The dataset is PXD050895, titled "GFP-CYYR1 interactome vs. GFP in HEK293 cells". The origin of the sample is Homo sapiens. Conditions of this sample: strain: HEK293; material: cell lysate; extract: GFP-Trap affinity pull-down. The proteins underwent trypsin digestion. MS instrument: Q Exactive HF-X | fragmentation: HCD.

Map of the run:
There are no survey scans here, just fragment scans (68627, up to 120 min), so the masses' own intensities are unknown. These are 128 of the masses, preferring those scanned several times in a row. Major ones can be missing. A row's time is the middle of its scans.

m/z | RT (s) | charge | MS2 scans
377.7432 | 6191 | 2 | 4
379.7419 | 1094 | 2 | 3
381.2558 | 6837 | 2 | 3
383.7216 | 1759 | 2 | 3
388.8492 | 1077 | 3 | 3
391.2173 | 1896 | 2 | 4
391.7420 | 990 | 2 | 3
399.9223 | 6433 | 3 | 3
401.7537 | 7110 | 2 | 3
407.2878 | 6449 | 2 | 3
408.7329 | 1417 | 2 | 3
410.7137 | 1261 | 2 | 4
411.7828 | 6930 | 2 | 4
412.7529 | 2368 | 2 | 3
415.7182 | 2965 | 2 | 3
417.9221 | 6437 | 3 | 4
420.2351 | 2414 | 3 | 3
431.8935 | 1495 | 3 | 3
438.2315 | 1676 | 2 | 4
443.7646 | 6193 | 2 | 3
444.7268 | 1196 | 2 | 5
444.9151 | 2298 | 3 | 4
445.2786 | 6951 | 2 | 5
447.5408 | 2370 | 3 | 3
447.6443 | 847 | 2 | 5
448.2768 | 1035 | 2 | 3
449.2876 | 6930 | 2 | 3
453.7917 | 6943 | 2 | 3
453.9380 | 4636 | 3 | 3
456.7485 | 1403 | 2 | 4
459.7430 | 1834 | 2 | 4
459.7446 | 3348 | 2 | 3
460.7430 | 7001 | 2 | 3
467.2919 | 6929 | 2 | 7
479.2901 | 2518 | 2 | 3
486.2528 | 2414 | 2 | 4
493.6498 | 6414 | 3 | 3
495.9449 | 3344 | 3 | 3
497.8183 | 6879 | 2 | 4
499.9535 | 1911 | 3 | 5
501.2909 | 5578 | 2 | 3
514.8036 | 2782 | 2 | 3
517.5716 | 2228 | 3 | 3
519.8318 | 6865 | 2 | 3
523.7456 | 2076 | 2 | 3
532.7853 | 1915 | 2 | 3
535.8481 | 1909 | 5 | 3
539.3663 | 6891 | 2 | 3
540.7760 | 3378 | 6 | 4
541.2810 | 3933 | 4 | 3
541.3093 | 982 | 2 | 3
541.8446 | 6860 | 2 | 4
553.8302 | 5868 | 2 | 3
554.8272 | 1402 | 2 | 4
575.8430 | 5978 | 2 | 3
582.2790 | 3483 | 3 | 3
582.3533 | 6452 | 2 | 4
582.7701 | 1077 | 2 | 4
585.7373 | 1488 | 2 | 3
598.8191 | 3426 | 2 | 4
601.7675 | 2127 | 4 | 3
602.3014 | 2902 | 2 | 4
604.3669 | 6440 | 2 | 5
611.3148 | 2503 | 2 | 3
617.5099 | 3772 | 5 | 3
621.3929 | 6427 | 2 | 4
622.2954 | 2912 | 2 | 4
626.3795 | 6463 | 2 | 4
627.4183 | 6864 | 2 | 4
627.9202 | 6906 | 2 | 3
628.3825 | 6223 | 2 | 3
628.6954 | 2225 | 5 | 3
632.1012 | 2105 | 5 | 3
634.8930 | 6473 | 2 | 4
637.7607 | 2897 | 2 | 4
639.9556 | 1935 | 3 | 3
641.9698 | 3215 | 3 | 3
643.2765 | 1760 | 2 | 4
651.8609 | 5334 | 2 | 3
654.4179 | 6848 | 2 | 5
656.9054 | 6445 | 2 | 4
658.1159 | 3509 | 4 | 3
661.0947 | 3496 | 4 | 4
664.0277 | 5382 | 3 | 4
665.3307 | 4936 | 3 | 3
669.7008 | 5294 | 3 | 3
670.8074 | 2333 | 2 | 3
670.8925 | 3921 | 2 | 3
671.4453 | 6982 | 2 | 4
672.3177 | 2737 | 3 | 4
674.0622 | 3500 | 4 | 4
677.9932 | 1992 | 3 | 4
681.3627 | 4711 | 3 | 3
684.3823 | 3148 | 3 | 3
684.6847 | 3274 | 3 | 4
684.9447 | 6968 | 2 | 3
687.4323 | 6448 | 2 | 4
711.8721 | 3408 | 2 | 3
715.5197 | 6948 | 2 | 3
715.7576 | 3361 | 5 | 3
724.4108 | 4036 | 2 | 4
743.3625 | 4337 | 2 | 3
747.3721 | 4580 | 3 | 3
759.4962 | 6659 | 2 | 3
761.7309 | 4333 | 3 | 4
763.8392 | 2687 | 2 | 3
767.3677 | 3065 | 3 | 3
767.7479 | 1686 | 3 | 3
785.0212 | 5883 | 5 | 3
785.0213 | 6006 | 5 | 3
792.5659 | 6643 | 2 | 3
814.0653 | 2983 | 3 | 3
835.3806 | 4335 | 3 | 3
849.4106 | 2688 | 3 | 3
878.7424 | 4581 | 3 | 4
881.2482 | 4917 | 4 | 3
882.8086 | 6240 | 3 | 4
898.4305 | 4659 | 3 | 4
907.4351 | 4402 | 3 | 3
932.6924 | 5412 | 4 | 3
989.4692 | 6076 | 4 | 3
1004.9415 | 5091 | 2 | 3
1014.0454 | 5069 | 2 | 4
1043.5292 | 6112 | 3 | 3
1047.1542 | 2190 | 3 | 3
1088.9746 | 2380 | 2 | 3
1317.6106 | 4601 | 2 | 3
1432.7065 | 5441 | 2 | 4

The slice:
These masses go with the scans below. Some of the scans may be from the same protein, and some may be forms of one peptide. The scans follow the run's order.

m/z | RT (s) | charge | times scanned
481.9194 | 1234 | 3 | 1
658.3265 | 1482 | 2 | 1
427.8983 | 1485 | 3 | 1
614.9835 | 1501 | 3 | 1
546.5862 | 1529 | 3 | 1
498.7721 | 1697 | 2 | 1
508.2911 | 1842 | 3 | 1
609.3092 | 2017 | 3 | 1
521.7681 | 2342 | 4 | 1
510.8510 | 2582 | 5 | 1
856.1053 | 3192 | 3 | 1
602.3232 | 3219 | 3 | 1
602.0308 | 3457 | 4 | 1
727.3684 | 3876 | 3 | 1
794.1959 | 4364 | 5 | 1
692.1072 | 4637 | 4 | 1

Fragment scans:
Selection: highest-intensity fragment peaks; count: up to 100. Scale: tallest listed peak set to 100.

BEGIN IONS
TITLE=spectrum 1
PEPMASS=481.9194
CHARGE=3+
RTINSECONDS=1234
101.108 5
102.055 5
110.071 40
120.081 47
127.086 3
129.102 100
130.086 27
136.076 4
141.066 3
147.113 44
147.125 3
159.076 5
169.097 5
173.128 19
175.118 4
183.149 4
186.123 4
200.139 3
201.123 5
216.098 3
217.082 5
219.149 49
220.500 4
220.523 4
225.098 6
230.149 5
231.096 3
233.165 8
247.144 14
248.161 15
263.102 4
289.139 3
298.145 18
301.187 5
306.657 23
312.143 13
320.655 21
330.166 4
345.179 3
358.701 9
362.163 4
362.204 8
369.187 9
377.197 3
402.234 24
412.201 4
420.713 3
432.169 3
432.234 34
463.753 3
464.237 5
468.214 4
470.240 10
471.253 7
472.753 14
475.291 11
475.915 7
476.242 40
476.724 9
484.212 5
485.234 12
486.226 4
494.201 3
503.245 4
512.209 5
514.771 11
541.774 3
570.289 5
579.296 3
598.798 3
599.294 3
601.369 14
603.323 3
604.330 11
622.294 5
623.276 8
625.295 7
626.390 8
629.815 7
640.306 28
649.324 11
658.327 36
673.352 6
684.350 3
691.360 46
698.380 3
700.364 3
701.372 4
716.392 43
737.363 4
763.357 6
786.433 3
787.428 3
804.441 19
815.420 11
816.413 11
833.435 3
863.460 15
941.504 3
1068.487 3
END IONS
Assignments: {"a1+": 101.108, "imm. E": 102.055, "imm. H": 110.071, "y1-H2O+": 129.102, "y1-NH3+": 130.086, "int. GT-H2O": 141.066, "y1+": 147.113, "int. GT": 159.076, "b2-NH3+": 169.097, "int. LS-CO": 173.128, "b2+": 186.123, "int. LS": 201.123, "int. NT": 216.098, "int. ES": 217.082, "int. SH": 225.098, "y2-H2O+": 230.149, "int. TE": 231.096, "y2+": 248.161, "b6-NH3++": 312.143, "b6++": 320.655, "int. LSE": 330.166, "y3-NH3+": 345.179, "y3+": 362.204, "b7++": 377.197, "b8-NH3++": 412.201, "b8++": 420.713, "y8++": 471.253, "y4+": 475.291, "precursor-H2O+++": 475.915, "precursor-NH3+++": 476.242, "b9-NH3++": 476.724, "b9++": 485.234, "b5+": 503.245, "y9++": 514.771, "b10++": 541.774, "y10-H2O++": 570.289, "y10++": 579.296, "b11++": 598.798, "b11++ iso1": 599.294, "y5+": 604.330, "b6-H2O+": 622.294, "b6-NH3+": 623.276, "y11++": 629.815, "b6+": 640.306, "b12++": 649.324, "y12++": 658.327, "y6-H2O+": 673.352, "y6+": 691.360, "y7-H2O+": 786.433, "y7+": 804.441, "y8+": 941.504}
Call: KGTESHLSELNTK
Conf.: secure, 99%
Source protein: Golgin subfamily A member 4 (GOLGA4, Q13439)

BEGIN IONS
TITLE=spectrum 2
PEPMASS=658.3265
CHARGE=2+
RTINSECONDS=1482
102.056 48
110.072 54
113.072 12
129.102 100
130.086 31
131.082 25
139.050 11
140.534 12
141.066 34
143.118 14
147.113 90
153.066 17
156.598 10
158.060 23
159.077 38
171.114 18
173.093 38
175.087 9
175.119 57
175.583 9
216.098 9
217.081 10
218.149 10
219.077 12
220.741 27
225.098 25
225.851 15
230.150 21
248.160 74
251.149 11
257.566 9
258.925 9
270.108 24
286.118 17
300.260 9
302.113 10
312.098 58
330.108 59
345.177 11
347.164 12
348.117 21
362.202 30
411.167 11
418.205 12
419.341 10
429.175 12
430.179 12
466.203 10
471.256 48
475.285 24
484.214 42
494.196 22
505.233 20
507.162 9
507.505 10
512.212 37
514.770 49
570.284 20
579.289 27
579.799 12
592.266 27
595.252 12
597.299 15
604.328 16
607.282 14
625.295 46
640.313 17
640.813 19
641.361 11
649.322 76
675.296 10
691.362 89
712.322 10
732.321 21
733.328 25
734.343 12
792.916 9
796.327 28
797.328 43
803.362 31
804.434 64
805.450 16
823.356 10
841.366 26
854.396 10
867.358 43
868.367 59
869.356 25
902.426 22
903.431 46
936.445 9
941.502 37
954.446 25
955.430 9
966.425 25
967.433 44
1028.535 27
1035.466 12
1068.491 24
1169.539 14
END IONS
Against scan 1, the neutral mass is about 128.10 Da lighter. The peaks in common include that scan's y4+, y5+, y6+, y7+, y8+, y8++, y9++ and y10++. Shifted by that mass: scan 1's b6+ to 512.212 (b5+ here).
Assignments: {"imm. E": 102.056, "imm. H": 110.072, "y1-H2O+": 129.102, "y1-NH3+": 130.086, "a2+": 131.082, "b2-H2O+": 141.066, "y1+": 147.113, "b2+": 159.077, "int. NT": 216.098, "int. ES": 217.081, "int. SH": 225.098, "y2-H2O+": 230.150, "y2+": 248.160, "int. HL": 251.149, "b3-H2O+": 270.108, "y3-NH3+": 345.177, "y3+": 362.202, "y8++": 471.256, "y4+": 475.285, "a5+": 484.214, "b5-H2O+": 494.196, "b5+": 512.212, "y9++": 514.770, "y10-H2O++": 570.284, "y10++": 579.289, "a6+": 597.299, "y5+": 604.328, "b6-H2O+": 607.282, "b6+": 625.295, "precursor-H2O++": 649.322, "y6+": 691.362, "b7+": 712.322, "y7+": 804.434, "b8-H2O+": 823.356, "b8+": 841.366, "b9-H2O+": 936.445, "y8+": 941.502, "b9+": 954.446, "y9+": 1028.535, "b10+": 1068.491, "b11+": 1169.539}
Call: GTESHLSELNTK
Conf.: secure, 99%
Source protein: Golgin subfamily A member 4 (GOLGA4, Q13439)

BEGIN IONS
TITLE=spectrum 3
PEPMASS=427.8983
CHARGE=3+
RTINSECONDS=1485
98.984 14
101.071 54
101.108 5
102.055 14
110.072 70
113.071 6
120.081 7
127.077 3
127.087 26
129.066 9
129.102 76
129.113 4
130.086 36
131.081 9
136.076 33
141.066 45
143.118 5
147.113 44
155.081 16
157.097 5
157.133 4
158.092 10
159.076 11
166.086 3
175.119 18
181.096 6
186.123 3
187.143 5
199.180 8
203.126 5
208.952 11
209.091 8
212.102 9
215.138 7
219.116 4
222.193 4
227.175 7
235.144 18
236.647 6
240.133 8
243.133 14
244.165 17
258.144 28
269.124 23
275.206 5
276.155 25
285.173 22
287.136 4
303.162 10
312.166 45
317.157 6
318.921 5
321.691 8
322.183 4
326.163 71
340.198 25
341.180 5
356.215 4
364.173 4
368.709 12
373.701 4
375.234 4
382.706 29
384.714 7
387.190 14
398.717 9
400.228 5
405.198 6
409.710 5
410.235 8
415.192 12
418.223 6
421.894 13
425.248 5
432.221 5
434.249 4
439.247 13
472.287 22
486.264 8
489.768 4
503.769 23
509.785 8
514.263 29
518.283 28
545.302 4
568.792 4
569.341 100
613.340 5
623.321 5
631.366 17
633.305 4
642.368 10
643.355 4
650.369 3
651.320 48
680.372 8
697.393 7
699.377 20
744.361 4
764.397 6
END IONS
Assignments: {"imm. K": 101.108, "a1+": 102.055, "imm. H": 110.072, "y1-H2O+": 129.102, "imm. R": 129.113, "y1-NH3+": 130.086, "y1+": 147.113, "y2-H2O+": 258.144, "b2-NH3+": 269.124, "y2+": 276.155, "b5-H2O++": 317.157, "b5++": 326.163, "int. ILE": 356.215, "b6-H2O++": 373.701, "b6++": 382.706, "y6++": 384.714, "y3-H2O+": 387.190, "y3+": 405.198, "b3+": 415.192, "precursor-H2O+++": 421.894, "y7-H2O++": 425.248, "y7++": 434.249, "b7++": 439.247, "a4+": 486.264, "y8-H2O++": 489.768, "b8++": 503.769, "b4+": 514.263, "y4+": 518.283, "a5+": 623.321, "y5+": 631.366, "b5-H2O+": 633.305, "b5+": 651.320, "b6+": 764.397}
Call: EREVHILEEK
Conf.: secure, 99%
Source protein: Golgin subfamily A member 4 (GOLGA4, Q13439)

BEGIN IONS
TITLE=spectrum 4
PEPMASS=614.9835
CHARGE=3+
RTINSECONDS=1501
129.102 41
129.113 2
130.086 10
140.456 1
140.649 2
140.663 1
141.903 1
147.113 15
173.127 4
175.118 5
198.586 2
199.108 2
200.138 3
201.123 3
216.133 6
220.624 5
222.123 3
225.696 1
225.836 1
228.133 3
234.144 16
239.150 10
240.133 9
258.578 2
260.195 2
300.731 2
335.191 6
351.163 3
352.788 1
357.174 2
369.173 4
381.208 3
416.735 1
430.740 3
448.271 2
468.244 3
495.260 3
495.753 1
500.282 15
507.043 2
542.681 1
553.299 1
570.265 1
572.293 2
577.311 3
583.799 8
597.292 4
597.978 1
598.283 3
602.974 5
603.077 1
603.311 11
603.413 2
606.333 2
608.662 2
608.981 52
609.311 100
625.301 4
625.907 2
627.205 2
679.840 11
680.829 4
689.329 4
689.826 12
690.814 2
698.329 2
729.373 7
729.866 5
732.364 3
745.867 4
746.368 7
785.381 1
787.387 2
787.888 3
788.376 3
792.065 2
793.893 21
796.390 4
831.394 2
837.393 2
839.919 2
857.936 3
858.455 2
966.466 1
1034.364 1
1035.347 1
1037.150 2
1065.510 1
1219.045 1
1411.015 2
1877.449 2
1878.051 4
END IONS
Assignments: {"y1-H2O+": 129.102, "imm. R": 129.113, "y1-NH3+": 130.086, "y1+": 147.113, "y2-H2O+": 216.133, "y2+": 234.144, "b2-H2O+": 239.150, "b2-NH3+": 240.133, "y3+": 335.191, "b3-NH3+": 369.173, "b6-NH3++": 381.208, "b7-NH3++": 430.740, "y4+": 448.271, "b4-NH3+": 468.244, "b8-NH3++": 495.260, "y14+++": 572.293, "y5+": 577.311, "precursor-H2O+++": 608.981, "precursor-NH3+++": 609.311, "b10-NH3++": 625.301, "y11++": 679.840, "y6-NH3+": 689.329, "b11-NH3++": 689.826, "b11++": 698.329, "y12++": 729.373, "b12-H2O++": 745.867, "b12-NH3++": 746.368, "y13-NH3++": 785.381, "y13++": 793.893, "b13-H2O++": 796.390, "y7+": 837.393, "b14-H2O++": 839.919, "y14++": 857.936, "y9+": 1065.510}
Call: QKEVHRVEMEELTSK
Conf.: secure, 99%
Source protein: Golgin subfamily A member 4 (GOLGA4, Q13439)

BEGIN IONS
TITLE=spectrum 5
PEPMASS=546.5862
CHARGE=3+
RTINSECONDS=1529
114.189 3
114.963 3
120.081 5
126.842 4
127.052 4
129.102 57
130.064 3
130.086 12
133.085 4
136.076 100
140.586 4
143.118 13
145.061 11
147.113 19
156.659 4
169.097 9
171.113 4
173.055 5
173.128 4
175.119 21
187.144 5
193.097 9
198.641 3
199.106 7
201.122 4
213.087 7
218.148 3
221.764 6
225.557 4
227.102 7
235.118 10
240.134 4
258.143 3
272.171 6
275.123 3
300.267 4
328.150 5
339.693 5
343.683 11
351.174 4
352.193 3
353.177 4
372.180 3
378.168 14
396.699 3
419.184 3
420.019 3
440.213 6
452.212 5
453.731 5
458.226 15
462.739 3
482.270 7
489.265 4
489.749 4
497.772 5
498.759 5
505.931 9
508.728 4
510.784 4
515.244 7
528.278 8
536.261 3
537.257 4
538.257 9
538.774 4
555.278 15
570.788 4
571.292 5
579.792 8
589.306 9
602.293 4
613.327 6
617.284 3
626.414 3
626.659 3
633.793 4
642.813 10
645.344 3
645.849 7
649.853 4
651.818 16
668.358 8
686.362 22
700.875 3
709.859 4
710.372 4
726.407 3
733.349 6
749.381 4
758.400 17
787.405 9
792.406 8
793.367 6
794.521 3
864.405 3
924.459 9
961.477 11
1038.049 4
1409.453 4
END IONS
Assignments: {"imm. Y": 136.076, "a2+": 145.061, "b2+": 173.055, "y1+": 175.119, "y2+": 272.171, "y6++": 343.683, "y8-H2O++": 453.731, "y8++": 462.739, "y10-H2O++": 570.788, "y10-H2O++ iso1": 571.292, "y10++": 579.792, "y5+": 589.306, "y12-H2O++": 642.813, "y12++": 651.818, "y6+": 686.362, "y13++": 733.349, "y7+": 787.405, "y8+": 924.459}
Call: DGYGSPHHTPPYGPR
Conf.: secure, 99%
Source protein: M-phase-specific PLK1-interacting protein (MPLKIP, Q8TAP9)

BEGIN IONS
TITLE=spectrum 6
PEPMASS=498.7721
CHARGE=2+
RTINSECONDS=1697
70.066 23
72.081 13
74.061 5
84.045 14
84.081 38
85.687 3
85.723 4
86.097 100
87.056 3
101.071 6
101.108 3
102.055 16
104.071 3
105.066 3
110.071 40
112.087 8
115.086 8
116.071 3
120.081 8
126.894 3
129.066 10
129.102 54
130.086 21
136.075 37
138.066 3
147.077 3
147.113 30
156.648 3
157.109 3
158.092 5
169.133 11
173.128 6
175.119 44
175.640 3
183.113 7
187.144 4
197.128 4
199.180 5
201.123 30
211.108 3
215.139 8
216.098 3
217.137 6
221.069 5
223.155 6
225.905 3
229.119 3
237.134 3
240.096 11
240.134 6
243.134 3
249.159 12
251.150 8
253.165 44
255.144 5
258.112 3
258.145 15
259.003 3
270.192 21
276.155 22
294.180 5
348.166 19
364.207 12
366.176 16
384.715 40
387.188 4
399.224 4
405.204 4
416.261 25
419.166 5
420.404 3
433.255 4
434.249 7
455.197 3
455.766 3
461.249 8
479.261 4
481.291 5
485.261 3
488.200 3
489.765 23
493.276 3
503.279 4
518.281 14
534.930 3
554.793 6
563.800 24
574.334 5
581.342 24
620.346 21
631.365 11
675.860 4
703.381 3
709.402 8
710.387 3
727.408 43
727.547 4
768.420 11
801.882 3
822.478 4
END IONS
Relative to scan 3, this peptide measures about 285.14 Da lighter. The peaks in common include scan 3's y1+, y2+, y4+, y5+, y6++ and y7++. Shifted by that mass, divided by the ion's charge: that scan's b4+ to 229.119 (b2+ here), b5+ to 366.176 (b3+ here), b6+ to 479.261 (b4+ here), b6++ to 240.134 (b4++ here).
Assignments: {"imm. V": 72.081, "imm. E-H2O": 84.045, "imm. K-NH3": 84.081, "imm. L/I": 86.097, "imm. K": 101.108, "a1+": 102.055, "imm. H": 110.071, "y1-H2O+": 129.102, "y1-NH3+": 130.086, "y1+": 147.113, "a2+": 201.123, "b2-H2O+": 211.108, "b2+": 229.119, "b4++": 240.134, "y2-H2O+": 258.145, "y2+": 276.155, "b3-H2O+": 348.166, "b3+": 366.176, "y6++": 384.715, "y3-H2O+": 387.188, "y7++": 434.249, "b4-H2O+": 461.249, "b4+": 479.261, "int. ILEE": 485.261, "precursor-H2O++": 489.765, "int. HILE": 493.276, "y4+": 518.281, "b5-H2O+": 574.334, "y5+": 631.365, "b6-H2O+": 703.381, "y6+": 768.420}
Call: EVHILEEK
Conf.: secure, 99%
Source protein: Golgin subfamily A member 4 (GOLGA4, Q13439)

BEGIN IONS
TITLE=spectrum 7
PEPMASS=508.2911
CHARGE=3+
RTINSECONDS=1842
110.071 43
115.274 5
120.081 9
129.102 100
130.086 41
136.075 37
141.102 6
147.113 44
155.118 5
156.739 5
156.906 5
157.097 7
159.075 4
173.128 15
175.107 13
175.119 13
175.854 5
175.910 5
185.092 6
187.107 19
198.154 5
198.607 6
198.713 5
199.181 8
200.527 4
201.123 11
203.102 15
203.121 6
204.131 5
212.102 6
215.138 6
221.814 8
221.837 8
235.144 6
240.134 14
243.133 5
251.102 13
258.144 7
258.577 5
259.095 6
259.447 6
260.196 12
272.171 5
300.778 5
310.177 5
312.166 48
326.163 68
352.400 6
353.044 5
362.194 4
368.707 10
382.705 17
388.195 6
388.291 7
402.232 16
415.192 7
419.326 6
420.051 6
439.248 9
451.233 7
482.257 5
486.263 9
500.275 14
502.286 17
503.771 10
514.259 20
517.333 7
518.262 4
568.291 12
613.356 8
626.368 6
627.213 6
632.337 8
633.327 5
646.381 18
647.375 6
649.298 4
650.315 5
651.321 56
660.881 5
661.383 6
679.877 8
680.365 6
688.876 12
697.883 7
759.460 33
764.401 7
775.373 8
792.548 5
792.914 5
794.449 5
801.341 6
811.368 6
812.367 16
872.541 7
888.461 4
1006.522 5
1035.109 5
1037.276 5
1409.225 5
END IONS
Compared with scan 3, this peptide measures about 241.18 Da heavier. Recurring here: that scan's b4+, b5+, b5++, b6+, b6++, b7++, b8++ and y1+. Moved by the same mass: that scan's y2+ to 517.333 (y4+ here), y3+ to 646.381 (y5+ here), y4+ to 759.460 (y6+ here), y5+ to 872.541 (y7+ here).
Assignments: {"imm. H": 110.071, "y1-H2O+": 129.102, "y1-NH3+": 130.086, "y1+": 147.113, "int. LE-CO": 215.138, "int. EK-H2O": 240.134, "int. LE": 243.133, "int. EK": 258.144, "y2+": 260.196, "b5++": 326.163, "b6++": 382.705, "y3+": 388.291, "b3+": 415.192, "b7++": 439.248, "a4+": 486.263, "precursor-H2O+++": 502.286, "b8++": 503.771, "b4+": 514.259, "y4+": 517.333, "b9++": 568.291, "b10++": 632.337, "y5+": 646.381, "b5+": 651.321, "b11-H2O++": 679.877, "b11-NH3++": 680.365, "b11++": 688.876, "y6+": 759.460, "b6+": 764.401, "y7+": 872.541, "b8+": 1006.522}
Call: EREVHILEEKLK
Conf.: probable, 95%
Source protein: Golgin subfamily A member 4 (GOLGA4, Q13439)

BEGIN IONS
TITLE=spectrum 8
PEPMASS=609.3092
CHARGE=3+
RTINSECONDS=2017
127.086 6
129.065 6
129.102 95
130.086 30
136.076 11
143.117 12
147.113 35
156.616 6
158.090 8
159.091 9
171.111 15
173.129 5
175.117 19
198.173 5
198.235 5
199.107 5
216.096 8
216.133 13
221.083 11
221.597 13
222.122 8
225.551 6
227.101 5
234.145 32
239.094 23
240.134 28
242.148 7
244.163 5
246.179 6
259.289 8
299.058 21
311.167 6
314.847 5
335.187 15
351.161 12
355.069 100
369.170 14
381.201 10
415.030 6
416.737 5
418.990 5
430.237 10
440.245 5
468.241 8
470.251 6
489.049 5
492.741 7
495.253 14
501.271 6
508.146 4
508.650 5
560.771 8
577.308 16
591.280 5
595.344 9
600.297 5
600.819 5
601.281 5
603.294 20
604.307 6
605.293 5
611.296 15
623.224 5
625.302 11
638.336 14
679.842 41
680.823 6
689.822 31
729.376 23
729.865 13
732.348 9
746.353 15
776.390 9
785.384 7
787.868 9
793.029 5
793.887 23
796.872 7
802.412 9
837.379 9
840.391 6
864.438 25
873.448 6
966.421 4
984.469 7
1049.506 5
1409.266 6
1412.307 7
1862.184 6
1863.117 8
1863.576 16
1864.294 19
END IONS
Compared with scan 4, the neutral mass is about 17.02 Da lighter. The peaks in common include scan 4's y1+, y2+, y3+, y5+, y7+, y11++, y12++ and y13++. Shifted by that mass, divided by the ion's charge: scan 4's b11++ to 689.822.
Assignments: {"y1-H2O+": 129.102, "y1-NH3+": 130.086, "y1+": 147.113, "y3-H2O++": 159.091, "y2-H2O+": 216.133, "b2-H2O+": 222.122, "y2+": 234.145, "b2+": 240.134, "y3+": 335.187, "b3-H2O+": 351.161, "b3+": 369.170, "b6++": 381.201, "a4+": 440.245, "b4+": 468.241, "b8++": 495.253, "b9++": 560.771, "y5+": 577.308, "precursor-H2O+++": 603.294, "b5+": 605.293, "y10++": 611.296, "b10++": 625.302, "y11++": 679.842, "b11-H2O++": 680.823, "b11++": 689.822, "y12++": 729.376, "b12++": 746.353, "y13-NH3++": 785.384, "b13-H2O++": 787.868, "y13++": 793.887, "b13++": 796.872, "y7+": 837.379, "b14++": 840.391, "y8+": 966.421}
Call: (pyro)-QKEVHRVEMEELTSK
Conf.: secure, 99%
Source protein: Golgin subfamily A member 4 (GOLGA4, Q13439)

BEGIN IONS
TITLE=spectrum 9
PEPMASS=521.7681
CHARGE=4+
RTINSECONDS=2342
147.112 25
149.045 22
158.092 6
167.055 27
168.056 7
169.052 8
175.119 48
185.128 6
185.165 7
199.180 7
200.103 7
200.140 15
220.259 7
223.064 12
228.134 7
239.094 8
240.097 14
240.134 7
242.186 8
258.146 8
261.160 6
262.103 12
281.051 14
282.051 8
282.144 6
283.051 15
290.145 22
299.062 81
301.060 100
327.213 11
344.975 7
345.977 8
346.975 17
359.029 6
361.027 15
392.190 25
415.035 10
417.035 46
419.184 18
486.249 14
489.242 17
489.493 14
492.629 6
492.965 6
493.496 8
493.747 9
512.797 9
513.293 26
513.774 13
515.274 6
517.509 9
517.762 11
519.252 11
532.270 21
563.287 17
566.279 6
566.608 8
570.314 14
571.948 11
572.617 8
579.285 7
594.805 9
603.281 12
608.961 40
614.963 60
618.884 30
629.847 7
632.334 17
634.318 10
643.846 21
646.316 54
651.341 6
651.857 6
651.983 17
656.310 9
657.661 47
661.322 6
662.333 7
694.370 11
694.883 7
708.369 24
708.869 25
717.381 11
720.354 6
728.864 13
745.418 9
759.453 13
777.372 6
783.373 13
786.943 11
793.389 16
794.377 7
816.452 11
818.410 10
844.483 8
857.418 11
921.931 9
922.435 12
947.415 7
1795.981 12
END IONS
Assignments: {"y1-NH3+": 158.092, "y1+": 175.119, "b2+": 242.186, "y2+": 290.145, "y6++": 392.190, "y3+": 419.184, "y11+++": 486.249, "y15++++": 493.496, "y15++++ iso1": 493.747, "precursor-NH3++++": 517.509, "precursor-NH3++++ iso1": 517.762, "y4+": 532.270, "y13+++": 571.948, "b9++": 594.805, "y14+++": 614.963, "y5+": 646.316, "b10++": 651.341, "y15+++": 657.661, "y11-NH3++": 720.354, "y11++": 728.864, "y6+": 783.373, "y12++": 793.389, "y13++": 857.418, "y14++": 921.931, "y14++ iso1": 922.435}
Call: LKEQEFREQIHNLEDR
Conf.: secure, 99%
Source protein: Golgin subfamily A member 4 (GOLGA4, Q13439)

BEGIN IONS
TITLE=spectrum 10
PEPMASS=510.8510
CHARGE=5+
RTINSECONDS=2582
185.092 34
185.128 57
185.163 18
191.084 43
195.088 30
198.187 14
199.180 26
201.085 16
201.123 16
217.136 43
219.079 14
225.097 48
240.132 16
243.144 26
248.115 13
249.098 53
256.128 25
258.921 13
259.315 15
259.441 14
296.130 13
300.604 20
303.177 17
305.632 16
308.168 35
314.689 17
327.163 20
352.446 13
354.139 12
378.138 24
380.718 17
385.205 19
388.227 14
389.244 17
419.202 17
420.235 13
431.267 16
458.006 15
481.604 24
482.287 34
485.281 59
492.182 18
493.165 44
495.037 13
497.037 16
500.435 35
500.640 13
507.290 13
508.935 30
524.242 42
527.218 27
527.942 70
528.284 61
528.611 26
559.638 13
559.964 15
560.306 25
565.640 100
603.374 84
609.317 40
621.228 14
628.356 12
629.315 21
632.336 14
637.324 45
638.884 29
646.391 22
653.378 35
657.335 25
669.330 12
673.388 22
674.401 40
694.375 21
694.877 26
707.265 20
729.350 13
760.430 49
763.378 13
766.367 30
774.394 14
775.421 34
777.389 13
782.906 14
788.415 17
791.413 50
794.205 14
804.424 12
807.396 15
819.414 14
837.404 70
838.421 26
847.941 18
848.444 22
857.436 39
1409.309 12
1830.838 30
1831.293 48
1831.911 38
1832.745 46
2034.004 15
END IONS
Assignments: {"b2-H2O+": 248.115, "b2-NH3+": 249.098, "int. IGH": 308.168, "y5-H2O++": 314.689, "b6-H2O++": 354.139, "b3-NH3+": 378.138, "y3+": 389.244, "b4-H2O+": 492.182, "b4-NH3+": 493.165, "y12+++": 508.935, "y13+++": 527.942, "y14+++": 565.640, "y15+++": 609.317, "b5-NH3+": 621.228, "y10-NH3++": 629.315, "y5+": 646.391, "y11++": 694.375, "y11++ iso1": 694.877, "b6-H2O+": 707.265, "y6+": 775.421, "y13-NH3++": 782.906, "y13++": 791.413, "y14++": 847.941, "y14++ iso1": 848.444}
Call: QHEDQSMIGHLQEELEEKNKK
Conf.: probable, 90%
Source protein: Golgin subfamily A member 4 (GOLGA4, Q13439)
Further peaks fit a co-eluting peptide: ALAELGYER/2 at m/z 511.27, with b2+ 185.128, b4+ 385.205, y4+ 524.242, y5+ 637.324, y6+ 766.367, y7+ 837.404

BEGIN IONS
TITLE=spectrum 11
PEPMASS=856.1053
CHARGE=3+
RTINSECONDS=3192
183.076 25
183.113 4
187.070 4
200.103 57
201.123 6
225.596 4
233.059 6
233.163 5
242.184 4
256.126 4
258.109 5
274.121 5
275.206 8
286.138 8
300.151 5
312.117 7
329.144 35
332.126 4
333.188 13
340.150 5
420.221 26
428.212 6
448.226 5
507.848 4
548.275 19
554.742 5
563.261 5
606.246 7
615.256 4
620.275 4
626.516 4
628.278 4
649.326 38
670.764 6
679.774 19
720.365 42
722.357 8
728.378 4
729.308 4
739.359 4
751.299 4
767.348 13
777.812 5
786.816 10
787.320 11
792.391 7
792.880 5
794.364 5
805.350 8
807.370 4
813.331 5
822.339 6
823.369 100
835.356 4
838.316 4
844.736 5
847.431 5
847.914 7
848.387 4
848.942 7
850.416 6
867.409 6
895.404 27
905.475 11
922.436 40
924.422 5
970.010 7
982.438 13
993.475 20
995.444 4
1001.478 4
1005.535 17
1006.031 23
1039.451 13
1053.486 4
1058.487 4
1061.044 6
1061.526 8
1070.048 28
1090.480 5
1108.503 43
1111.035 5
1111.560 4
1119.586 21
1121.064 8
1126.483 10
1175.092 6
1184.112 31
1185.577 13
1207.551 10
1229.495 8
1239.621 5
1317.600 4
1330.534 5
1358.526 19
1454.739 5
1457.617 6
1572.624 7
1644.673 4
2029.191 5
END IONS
Assignments: {"b2-NH3+": 183.076, "b2+": 200.103, "y2+": 275.206, "b3-NH3+": 312.117, "b3+": 329.144, "b4+": 428.212, "y13++": 792.391, "y14++": 848.942, "precursor-NH3+++": 850.416, "y15++": 905.475, "y16++": 970.010, "y17++": 1005.535, "y17++ iso1": 1006.031, "y18-H2O++": 1061.044, "y18-NH3++": 1061.526, "y18++": 1070.048, "y19++": 1119.586, "y20-H2O++": 1175.092, "y20++": 1184.112, "y21-NH3++": 1239.621, "y12+": 1454.739}
Call: AQEVEAELLESHQEETNQLLKK
Conf.: probable, 90%
Source protein: Golgin subfamily A member 4 (GOLGA4, Q13439)

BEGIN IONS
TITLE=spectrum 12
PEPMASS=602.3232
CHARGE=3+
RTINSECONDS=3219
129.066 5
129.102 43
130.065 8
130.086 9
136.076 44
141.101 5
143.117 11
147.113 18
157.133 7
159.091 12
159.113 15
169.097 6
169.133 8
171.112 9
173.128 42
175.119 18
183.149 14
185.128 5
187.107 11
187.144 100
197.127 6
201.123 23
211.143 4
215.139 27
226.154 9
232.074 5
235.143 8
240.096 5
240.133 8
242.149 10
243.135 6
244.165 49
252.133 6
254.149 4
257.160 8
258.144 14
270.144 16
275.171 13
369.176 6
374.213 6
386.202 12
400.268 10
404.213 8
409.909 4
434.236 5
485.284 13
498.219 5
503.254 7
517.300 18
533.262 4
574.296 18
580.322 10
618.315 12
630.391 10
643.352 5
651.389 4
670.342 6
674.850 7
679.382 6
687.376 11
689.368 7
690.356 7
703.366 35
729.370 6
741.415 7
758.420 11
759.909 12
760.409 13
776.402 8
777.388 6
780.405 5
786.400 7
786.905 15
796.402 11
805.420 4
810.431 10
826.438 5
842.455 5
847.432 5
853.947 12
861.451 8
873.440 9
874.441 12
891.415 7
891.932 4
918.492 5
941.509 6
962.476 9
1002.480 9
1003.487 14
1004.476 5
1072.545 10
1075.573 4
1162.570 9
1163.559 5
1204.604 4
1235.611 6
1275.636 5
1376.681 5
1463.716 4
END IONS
Assignments: {"y1-H2O+": 129.102, "y1-NH3+": 130.086, "y1+": 147.113, "a2+": 187.144, "b2-H2O+": 197.127, "b2+": 215.139, "y2-H2O+": 257.160, "y2-NH3+": 258.144, "y2+": 275.171, "y3-H2O+": 386.202, "y3+": 404.213, "y4+": 517.300, "y5+": 630.391, "b6+": 729.370, "y6-NH3+": 741.415, "y13-H2O++": 786.400, "y13-NH3++": 786.905, "b7+": 842.455, "y7+": 861.451, "y9+": 1075.573, "y10+": 1204.604}
Call: TLQEKELTCQILEQK with an M+1 precursor
Conf.: secure, 99%
Source protein: Golgin subfamily A member 4 (GOLGA4, Q13439)

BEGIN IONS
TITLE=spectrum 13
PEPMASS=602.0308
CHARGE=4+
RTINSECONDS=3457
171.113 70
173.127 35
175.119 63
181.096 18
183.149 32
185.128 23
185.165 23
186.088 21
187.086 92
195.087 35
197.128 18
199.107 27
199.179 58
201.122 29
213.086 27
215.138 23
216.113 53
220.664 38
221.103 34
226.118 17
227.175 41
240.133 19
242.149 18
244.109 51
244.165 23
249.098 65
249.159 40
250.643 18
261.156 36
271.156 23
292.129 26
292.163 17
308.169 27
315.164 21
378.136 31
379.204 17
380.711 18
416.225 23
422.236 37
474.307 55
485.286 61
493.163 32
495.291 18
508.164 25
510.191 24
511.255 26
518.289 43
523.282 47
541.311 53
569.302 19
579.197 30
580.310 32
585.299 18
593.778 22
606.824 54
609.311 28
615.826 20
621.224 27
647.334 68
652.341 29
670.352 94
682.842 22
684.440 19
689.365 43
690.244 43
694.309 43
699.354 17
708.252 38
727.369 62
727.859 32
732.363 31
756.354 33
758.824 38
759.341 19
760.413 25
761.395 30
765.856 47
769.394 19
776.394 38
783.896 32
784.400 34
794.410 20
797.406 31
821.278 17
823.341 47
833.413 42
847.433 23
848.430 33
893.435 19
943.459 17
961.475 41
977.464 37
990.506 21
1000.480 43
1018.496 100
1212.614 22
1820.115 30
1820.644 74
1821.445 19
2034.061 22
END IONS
Assignments: {"a2+": 221.103, "b2+": 249.098, "y4-H2O++": 250.643, "y2+": 261.156, "int. IGH": 308.169, "y5-H2O++": 315.164, "b3+": 378.136, "int. HLQ": 379.204, "y6++": 380.711, "b4+": 493.163, "int. HEDQ": 510.191, "y4+": 518.289, "b5+": 621.224, "y5+": 647.334, "b6-H2O+": 690.244, "b12++": 694.309, "b6+": 708.252, "y12++": 727.369, "b13++": 758.824, "y6+": 760.413, "y13++": 783.896, "y13++ iso1": 784.400, "b7-H2O+": 821.278, "b14++": 823.341, "y8-H2O+": 1000.480, "y8+": 1018.496}
Call: (pyro)-QHEDQSMIGHLQEELEEKNK
Conf.: secure, 99%
Source protein: Golgin subfamily A member 4 (GOLGA4, Q13439)

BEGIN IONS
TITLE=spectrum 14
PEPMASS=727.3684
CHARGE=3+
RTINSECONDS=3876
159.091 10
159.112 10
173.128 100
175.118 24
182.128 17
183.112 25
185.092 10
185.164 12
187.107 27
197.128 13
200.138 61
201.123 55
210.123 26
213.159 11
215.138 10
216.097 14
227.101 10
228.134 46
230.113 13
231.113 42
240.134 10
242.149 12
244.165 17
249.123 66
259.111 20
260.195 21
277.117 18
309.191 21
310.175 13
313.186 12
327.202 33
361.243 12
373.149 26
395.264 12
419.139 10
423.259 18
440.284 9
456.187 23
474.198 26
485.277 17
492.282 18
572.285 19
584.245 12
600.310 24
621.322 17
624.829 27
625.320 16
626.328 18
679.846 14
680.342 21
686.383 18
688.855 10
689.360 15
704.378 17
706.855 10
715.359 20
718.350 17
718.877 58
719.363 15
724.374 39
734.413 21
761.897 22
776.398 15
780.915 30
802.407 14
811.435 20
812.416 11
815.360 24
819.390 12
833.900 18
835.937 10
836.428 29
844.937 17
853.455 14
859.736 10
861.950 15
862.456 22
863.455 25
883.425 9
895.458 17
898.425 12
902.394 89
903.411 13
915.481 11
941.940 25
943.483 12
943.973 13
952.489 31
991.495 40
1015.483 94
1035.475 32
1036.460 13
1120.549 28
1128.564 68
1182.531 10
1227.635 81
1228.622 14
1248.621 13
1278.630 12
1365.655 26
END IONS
Assignments: {"a2+": 249.123, "b2-H2O+": 259.111, "y2+": 260.195, "b2+": 277.117, "int. QLA": 313.186, "y3+": 361.243, "b3-H2O+": 373.149, "b4-H2O+": 474.198, "y4+": 492.282, "y5+": 621.322, "y10++": 624.829, "y11-H2O++": 679.846, "y11-NH3++": 680.342, "y11++": 688.855, "y11++ iso1": 689.360, "y12-H2O++": 715.359, "y12++": 724.374, "y6+": 734.413, "y13++": 780.915, "y14-H2O++": 835.937, "y14-NH3++": 836.428, "y14++": 844.937, "y7+": 863.455, "y15++": 895.458, "y16-H2O++": 943.483, "y16-NH3++": 943.973, "y16++": 952.489, "y8+": 991.495, "y9+": 1120.549}
Call: EFNTQLAQKEQELEMTIK
Conf.: secure, 99%
Source protein: Golgin subfamily A member 4 (GOLGA4, Q13439)
Further peaks fit a co-eluting peptide: QVVILSQDSFYR/2 at m/z 727.89, with y1+ 175.118, b2+ 228.134, b3+ 327.202, b4+ 440.284, y6+ 815.360, y7+ 902.394, y8+ 1015.483, y9+ 1128.564, y10+ 1227.635

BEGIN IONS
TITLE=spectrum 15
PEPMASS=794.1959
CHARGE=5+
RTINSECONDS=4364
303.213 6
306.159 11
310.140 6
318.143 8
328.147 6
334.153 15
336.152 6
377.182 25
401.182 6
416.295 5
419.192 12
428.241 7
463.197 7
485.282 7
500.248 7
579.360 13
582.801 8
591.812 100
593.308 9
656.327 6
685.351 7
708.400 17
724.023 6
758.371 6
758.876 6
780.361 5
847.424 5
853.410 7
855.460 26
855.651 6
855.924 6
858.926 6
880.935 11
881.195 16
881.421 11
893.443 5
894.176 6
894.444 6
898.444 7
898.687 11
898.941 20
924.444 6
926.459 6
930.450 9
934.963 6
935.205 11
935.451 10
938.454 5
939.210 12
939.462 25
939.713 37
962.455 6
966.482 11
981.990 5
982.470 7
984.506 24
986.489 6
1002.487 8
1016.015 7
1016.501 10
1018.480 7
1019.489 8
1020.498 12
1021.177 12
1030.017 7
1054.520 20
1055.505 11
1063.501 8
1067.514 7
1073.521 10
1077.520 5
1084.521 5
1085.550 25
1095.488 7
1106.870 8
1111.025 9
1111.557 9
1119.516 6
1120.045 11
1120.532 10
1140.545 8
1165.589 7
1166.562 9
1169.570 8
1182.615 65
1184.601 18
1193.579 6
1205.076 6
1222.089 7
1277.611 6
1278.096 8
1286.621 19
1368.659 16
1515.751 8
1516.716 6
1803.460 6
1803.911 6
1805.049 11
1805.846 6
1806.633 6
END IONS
Assignments: {"y2+": 303.213, "int. EPT-H2O": 310.140, "int. YAT-H2O": 318.143, "int. EPT": 328.147, "int. YAT": 336.152, "b3+": 377.182, "y3+": 416.295, "int. GTPY": 419.192, "y6++": 428.241, "y4+": 579.360, "y9-H2O++": 582.801, "y9++": 591.812, "y10++": 656.327, "y5+": 708.400, "y12++": 758.371, "y12++ iso1": 758.876, "b22+++": 780.361, "y21+++": 853.410, "y6+": 855.460, "y15-H2O++": 898.941, "y7-H2O+": 966.482, "y7+": 984.506, "b10-H2O+": 986.489, "y17++": 1016.015, "b19++": 1019.489, "y27+++": 1054.520, "y28+++": 1073.521, "y18++": 1084.521, "y8+": 1085.550, "y9-NH3+": 1165.589, "y9+": 1182.615, "y11+": 1368.659, "y12+": 1515.751}
Call: NVYATTVGTPYKGGNLYHTDVSLFGEPTEFEYLRK
Conf.: secure, 99%
Source protein: Golgin subfamily A member 4 (GOLGA4, Q13439)

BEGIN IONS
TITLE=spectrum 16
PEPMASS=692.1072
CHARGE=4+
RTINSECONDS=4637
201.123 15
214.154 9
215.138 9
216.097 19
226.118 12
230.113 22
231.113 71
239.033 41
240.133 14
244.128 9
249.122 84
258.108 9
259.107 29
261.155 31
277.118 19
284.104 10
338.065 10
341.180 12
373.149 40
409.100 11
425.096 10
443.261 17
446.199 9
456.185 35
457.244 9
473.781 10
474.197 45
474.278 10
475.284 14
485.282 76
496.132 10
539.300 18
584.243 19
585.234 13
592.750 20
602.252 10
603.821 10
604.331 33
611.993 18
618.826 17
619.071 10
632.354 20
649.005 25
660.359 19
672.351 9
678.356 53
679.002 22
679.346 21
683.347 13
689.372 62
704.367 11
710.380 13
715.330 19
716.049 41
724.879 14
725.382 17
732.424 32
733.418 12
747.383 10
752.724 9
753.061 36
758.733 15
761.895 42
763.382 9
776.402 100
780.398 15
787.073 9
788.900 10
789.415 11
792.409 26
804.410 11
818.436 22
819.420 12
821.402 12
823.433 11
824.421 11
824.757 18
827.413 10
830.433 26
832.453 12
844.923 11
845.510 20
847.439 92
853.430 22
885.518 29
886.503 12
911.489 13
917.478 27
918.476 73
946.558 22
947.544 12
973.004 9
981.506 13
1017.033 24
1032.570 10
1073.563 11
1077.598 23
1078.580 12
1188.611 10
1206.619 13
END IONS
Relative to scan 14, the neutral mass is about 585.32 Da heavier. Recurring here: scan 14's b2+. Moved by the same mass, divided by the ion's charge: that scan's y2+ to 845.510 (y7+ here), y3+ to 946.558 (y8+ here), y4+ to 1077.598 (y9+ here), y5+ to 1206.619 (y10+ here), y10++ to 917.478 (y15++ here).
Assignments: {"y2-NH3+": 244.128, "a2+": 249.122, "b2-H2O+": 259.107, "y2+": 261.155, "b2+": 277.118, "b3-H2O+": 373.149, "y8++": 473.781, "b4-H2O+": 474.197, "y8++ iso1": 474.278, "y4+": 475.284, "y9++": 539.300, "b5-H2O+": 602.252, "y10++": 603.821, "y5+": 604.331, "y15+++": 611.993, "y11++": 660.359, "y17+++": 678.356, "b6-H2O+": 715.330, "y18+++": 716.049, "y12++": 724.879, "y12++ iso1": 725.382, "y6+": 732.424, "y19+++": 758.733, "b13++": 780.398, "y20+++": 792.409, "y21+++": 830.433, "b14++": 844.923, "y7+": 845.510, "y14++": 853.430, "y15++": 917.478, "y8+": 946.558, "y16-NH3++": 973.004, "y16++": 981.506, "y17++": 1017.033, "y18++": 1073.563, "y9+": 1077.598, "y10-H2O+": 1188.611, "y10+": 1206.619}
Call: EFNTQLAQKEQELEMTIKETINK
Conf.: secure, 99%
Source protein: Golgin subfamily A member 4 (GOLGA4, Q13439)

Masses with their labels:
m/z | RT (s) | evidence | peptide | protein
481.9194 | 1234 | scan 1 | KGTESHLSELNTK | GOLGA4
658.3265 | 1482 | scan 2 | GTESHLSELNTK | GOLGA4
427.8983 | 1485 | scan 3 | EREVHILEEK | GOLGA4
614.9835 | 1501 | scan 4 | QKEVHRVEMEELTSK | GOLGA4
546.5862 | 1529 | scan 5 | DGYGSPHHTPPYGPR | MPLKIP
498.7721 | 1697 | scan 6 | EVHILEEK | GOLGA4
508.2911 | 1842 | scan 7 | EREVHILEEKLK | GOLGA4
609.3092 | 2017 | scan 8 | (pyro)-QKEVHRVEMEELTSK | GOLGA4
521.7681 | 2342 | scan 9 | LKEQEFREQIHNLEDR | GOLGA4
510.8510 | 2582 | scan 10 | QHEDQSMIGHLQEELEEKNKK | GOLGA4
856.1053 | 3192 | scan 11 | AQEVEAELLESHQEETNQLLKK | GOLGA4
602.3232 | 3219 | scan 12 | TLQEKELTCQILEQK with an M+1 precursor | GOLGA4
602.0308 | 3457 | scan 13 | (pyro)-QHEDQSMIGHLQEELEEKNK | GOLGA4
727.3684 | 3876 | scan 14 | EFNTQLAQKEQELEMTIK | GOLGA4
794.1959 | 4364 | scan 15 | NVYATTVGTPYKGGNLYHTDVSLFGEPTEFEYLRK | GOLGA4
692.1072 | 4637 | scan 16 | EFNTQLAQKEQELEMTIKETINK | GOLGA4

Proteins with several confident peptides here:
- Scans 1, 2, 3, 4, 6, 7, 8, 9, 10, 11, 12, 13, 14, 15 and 16: 14 peptides of Golgin subfamily A member 4 (GOLGA4, Q13439). These scans cover residues 1668-1680, 1685-1696, 1787-1807, 1841-1855, 1866-1880, 2000-2044, 2124-2139 and 2146-2180 of its 2230 residues.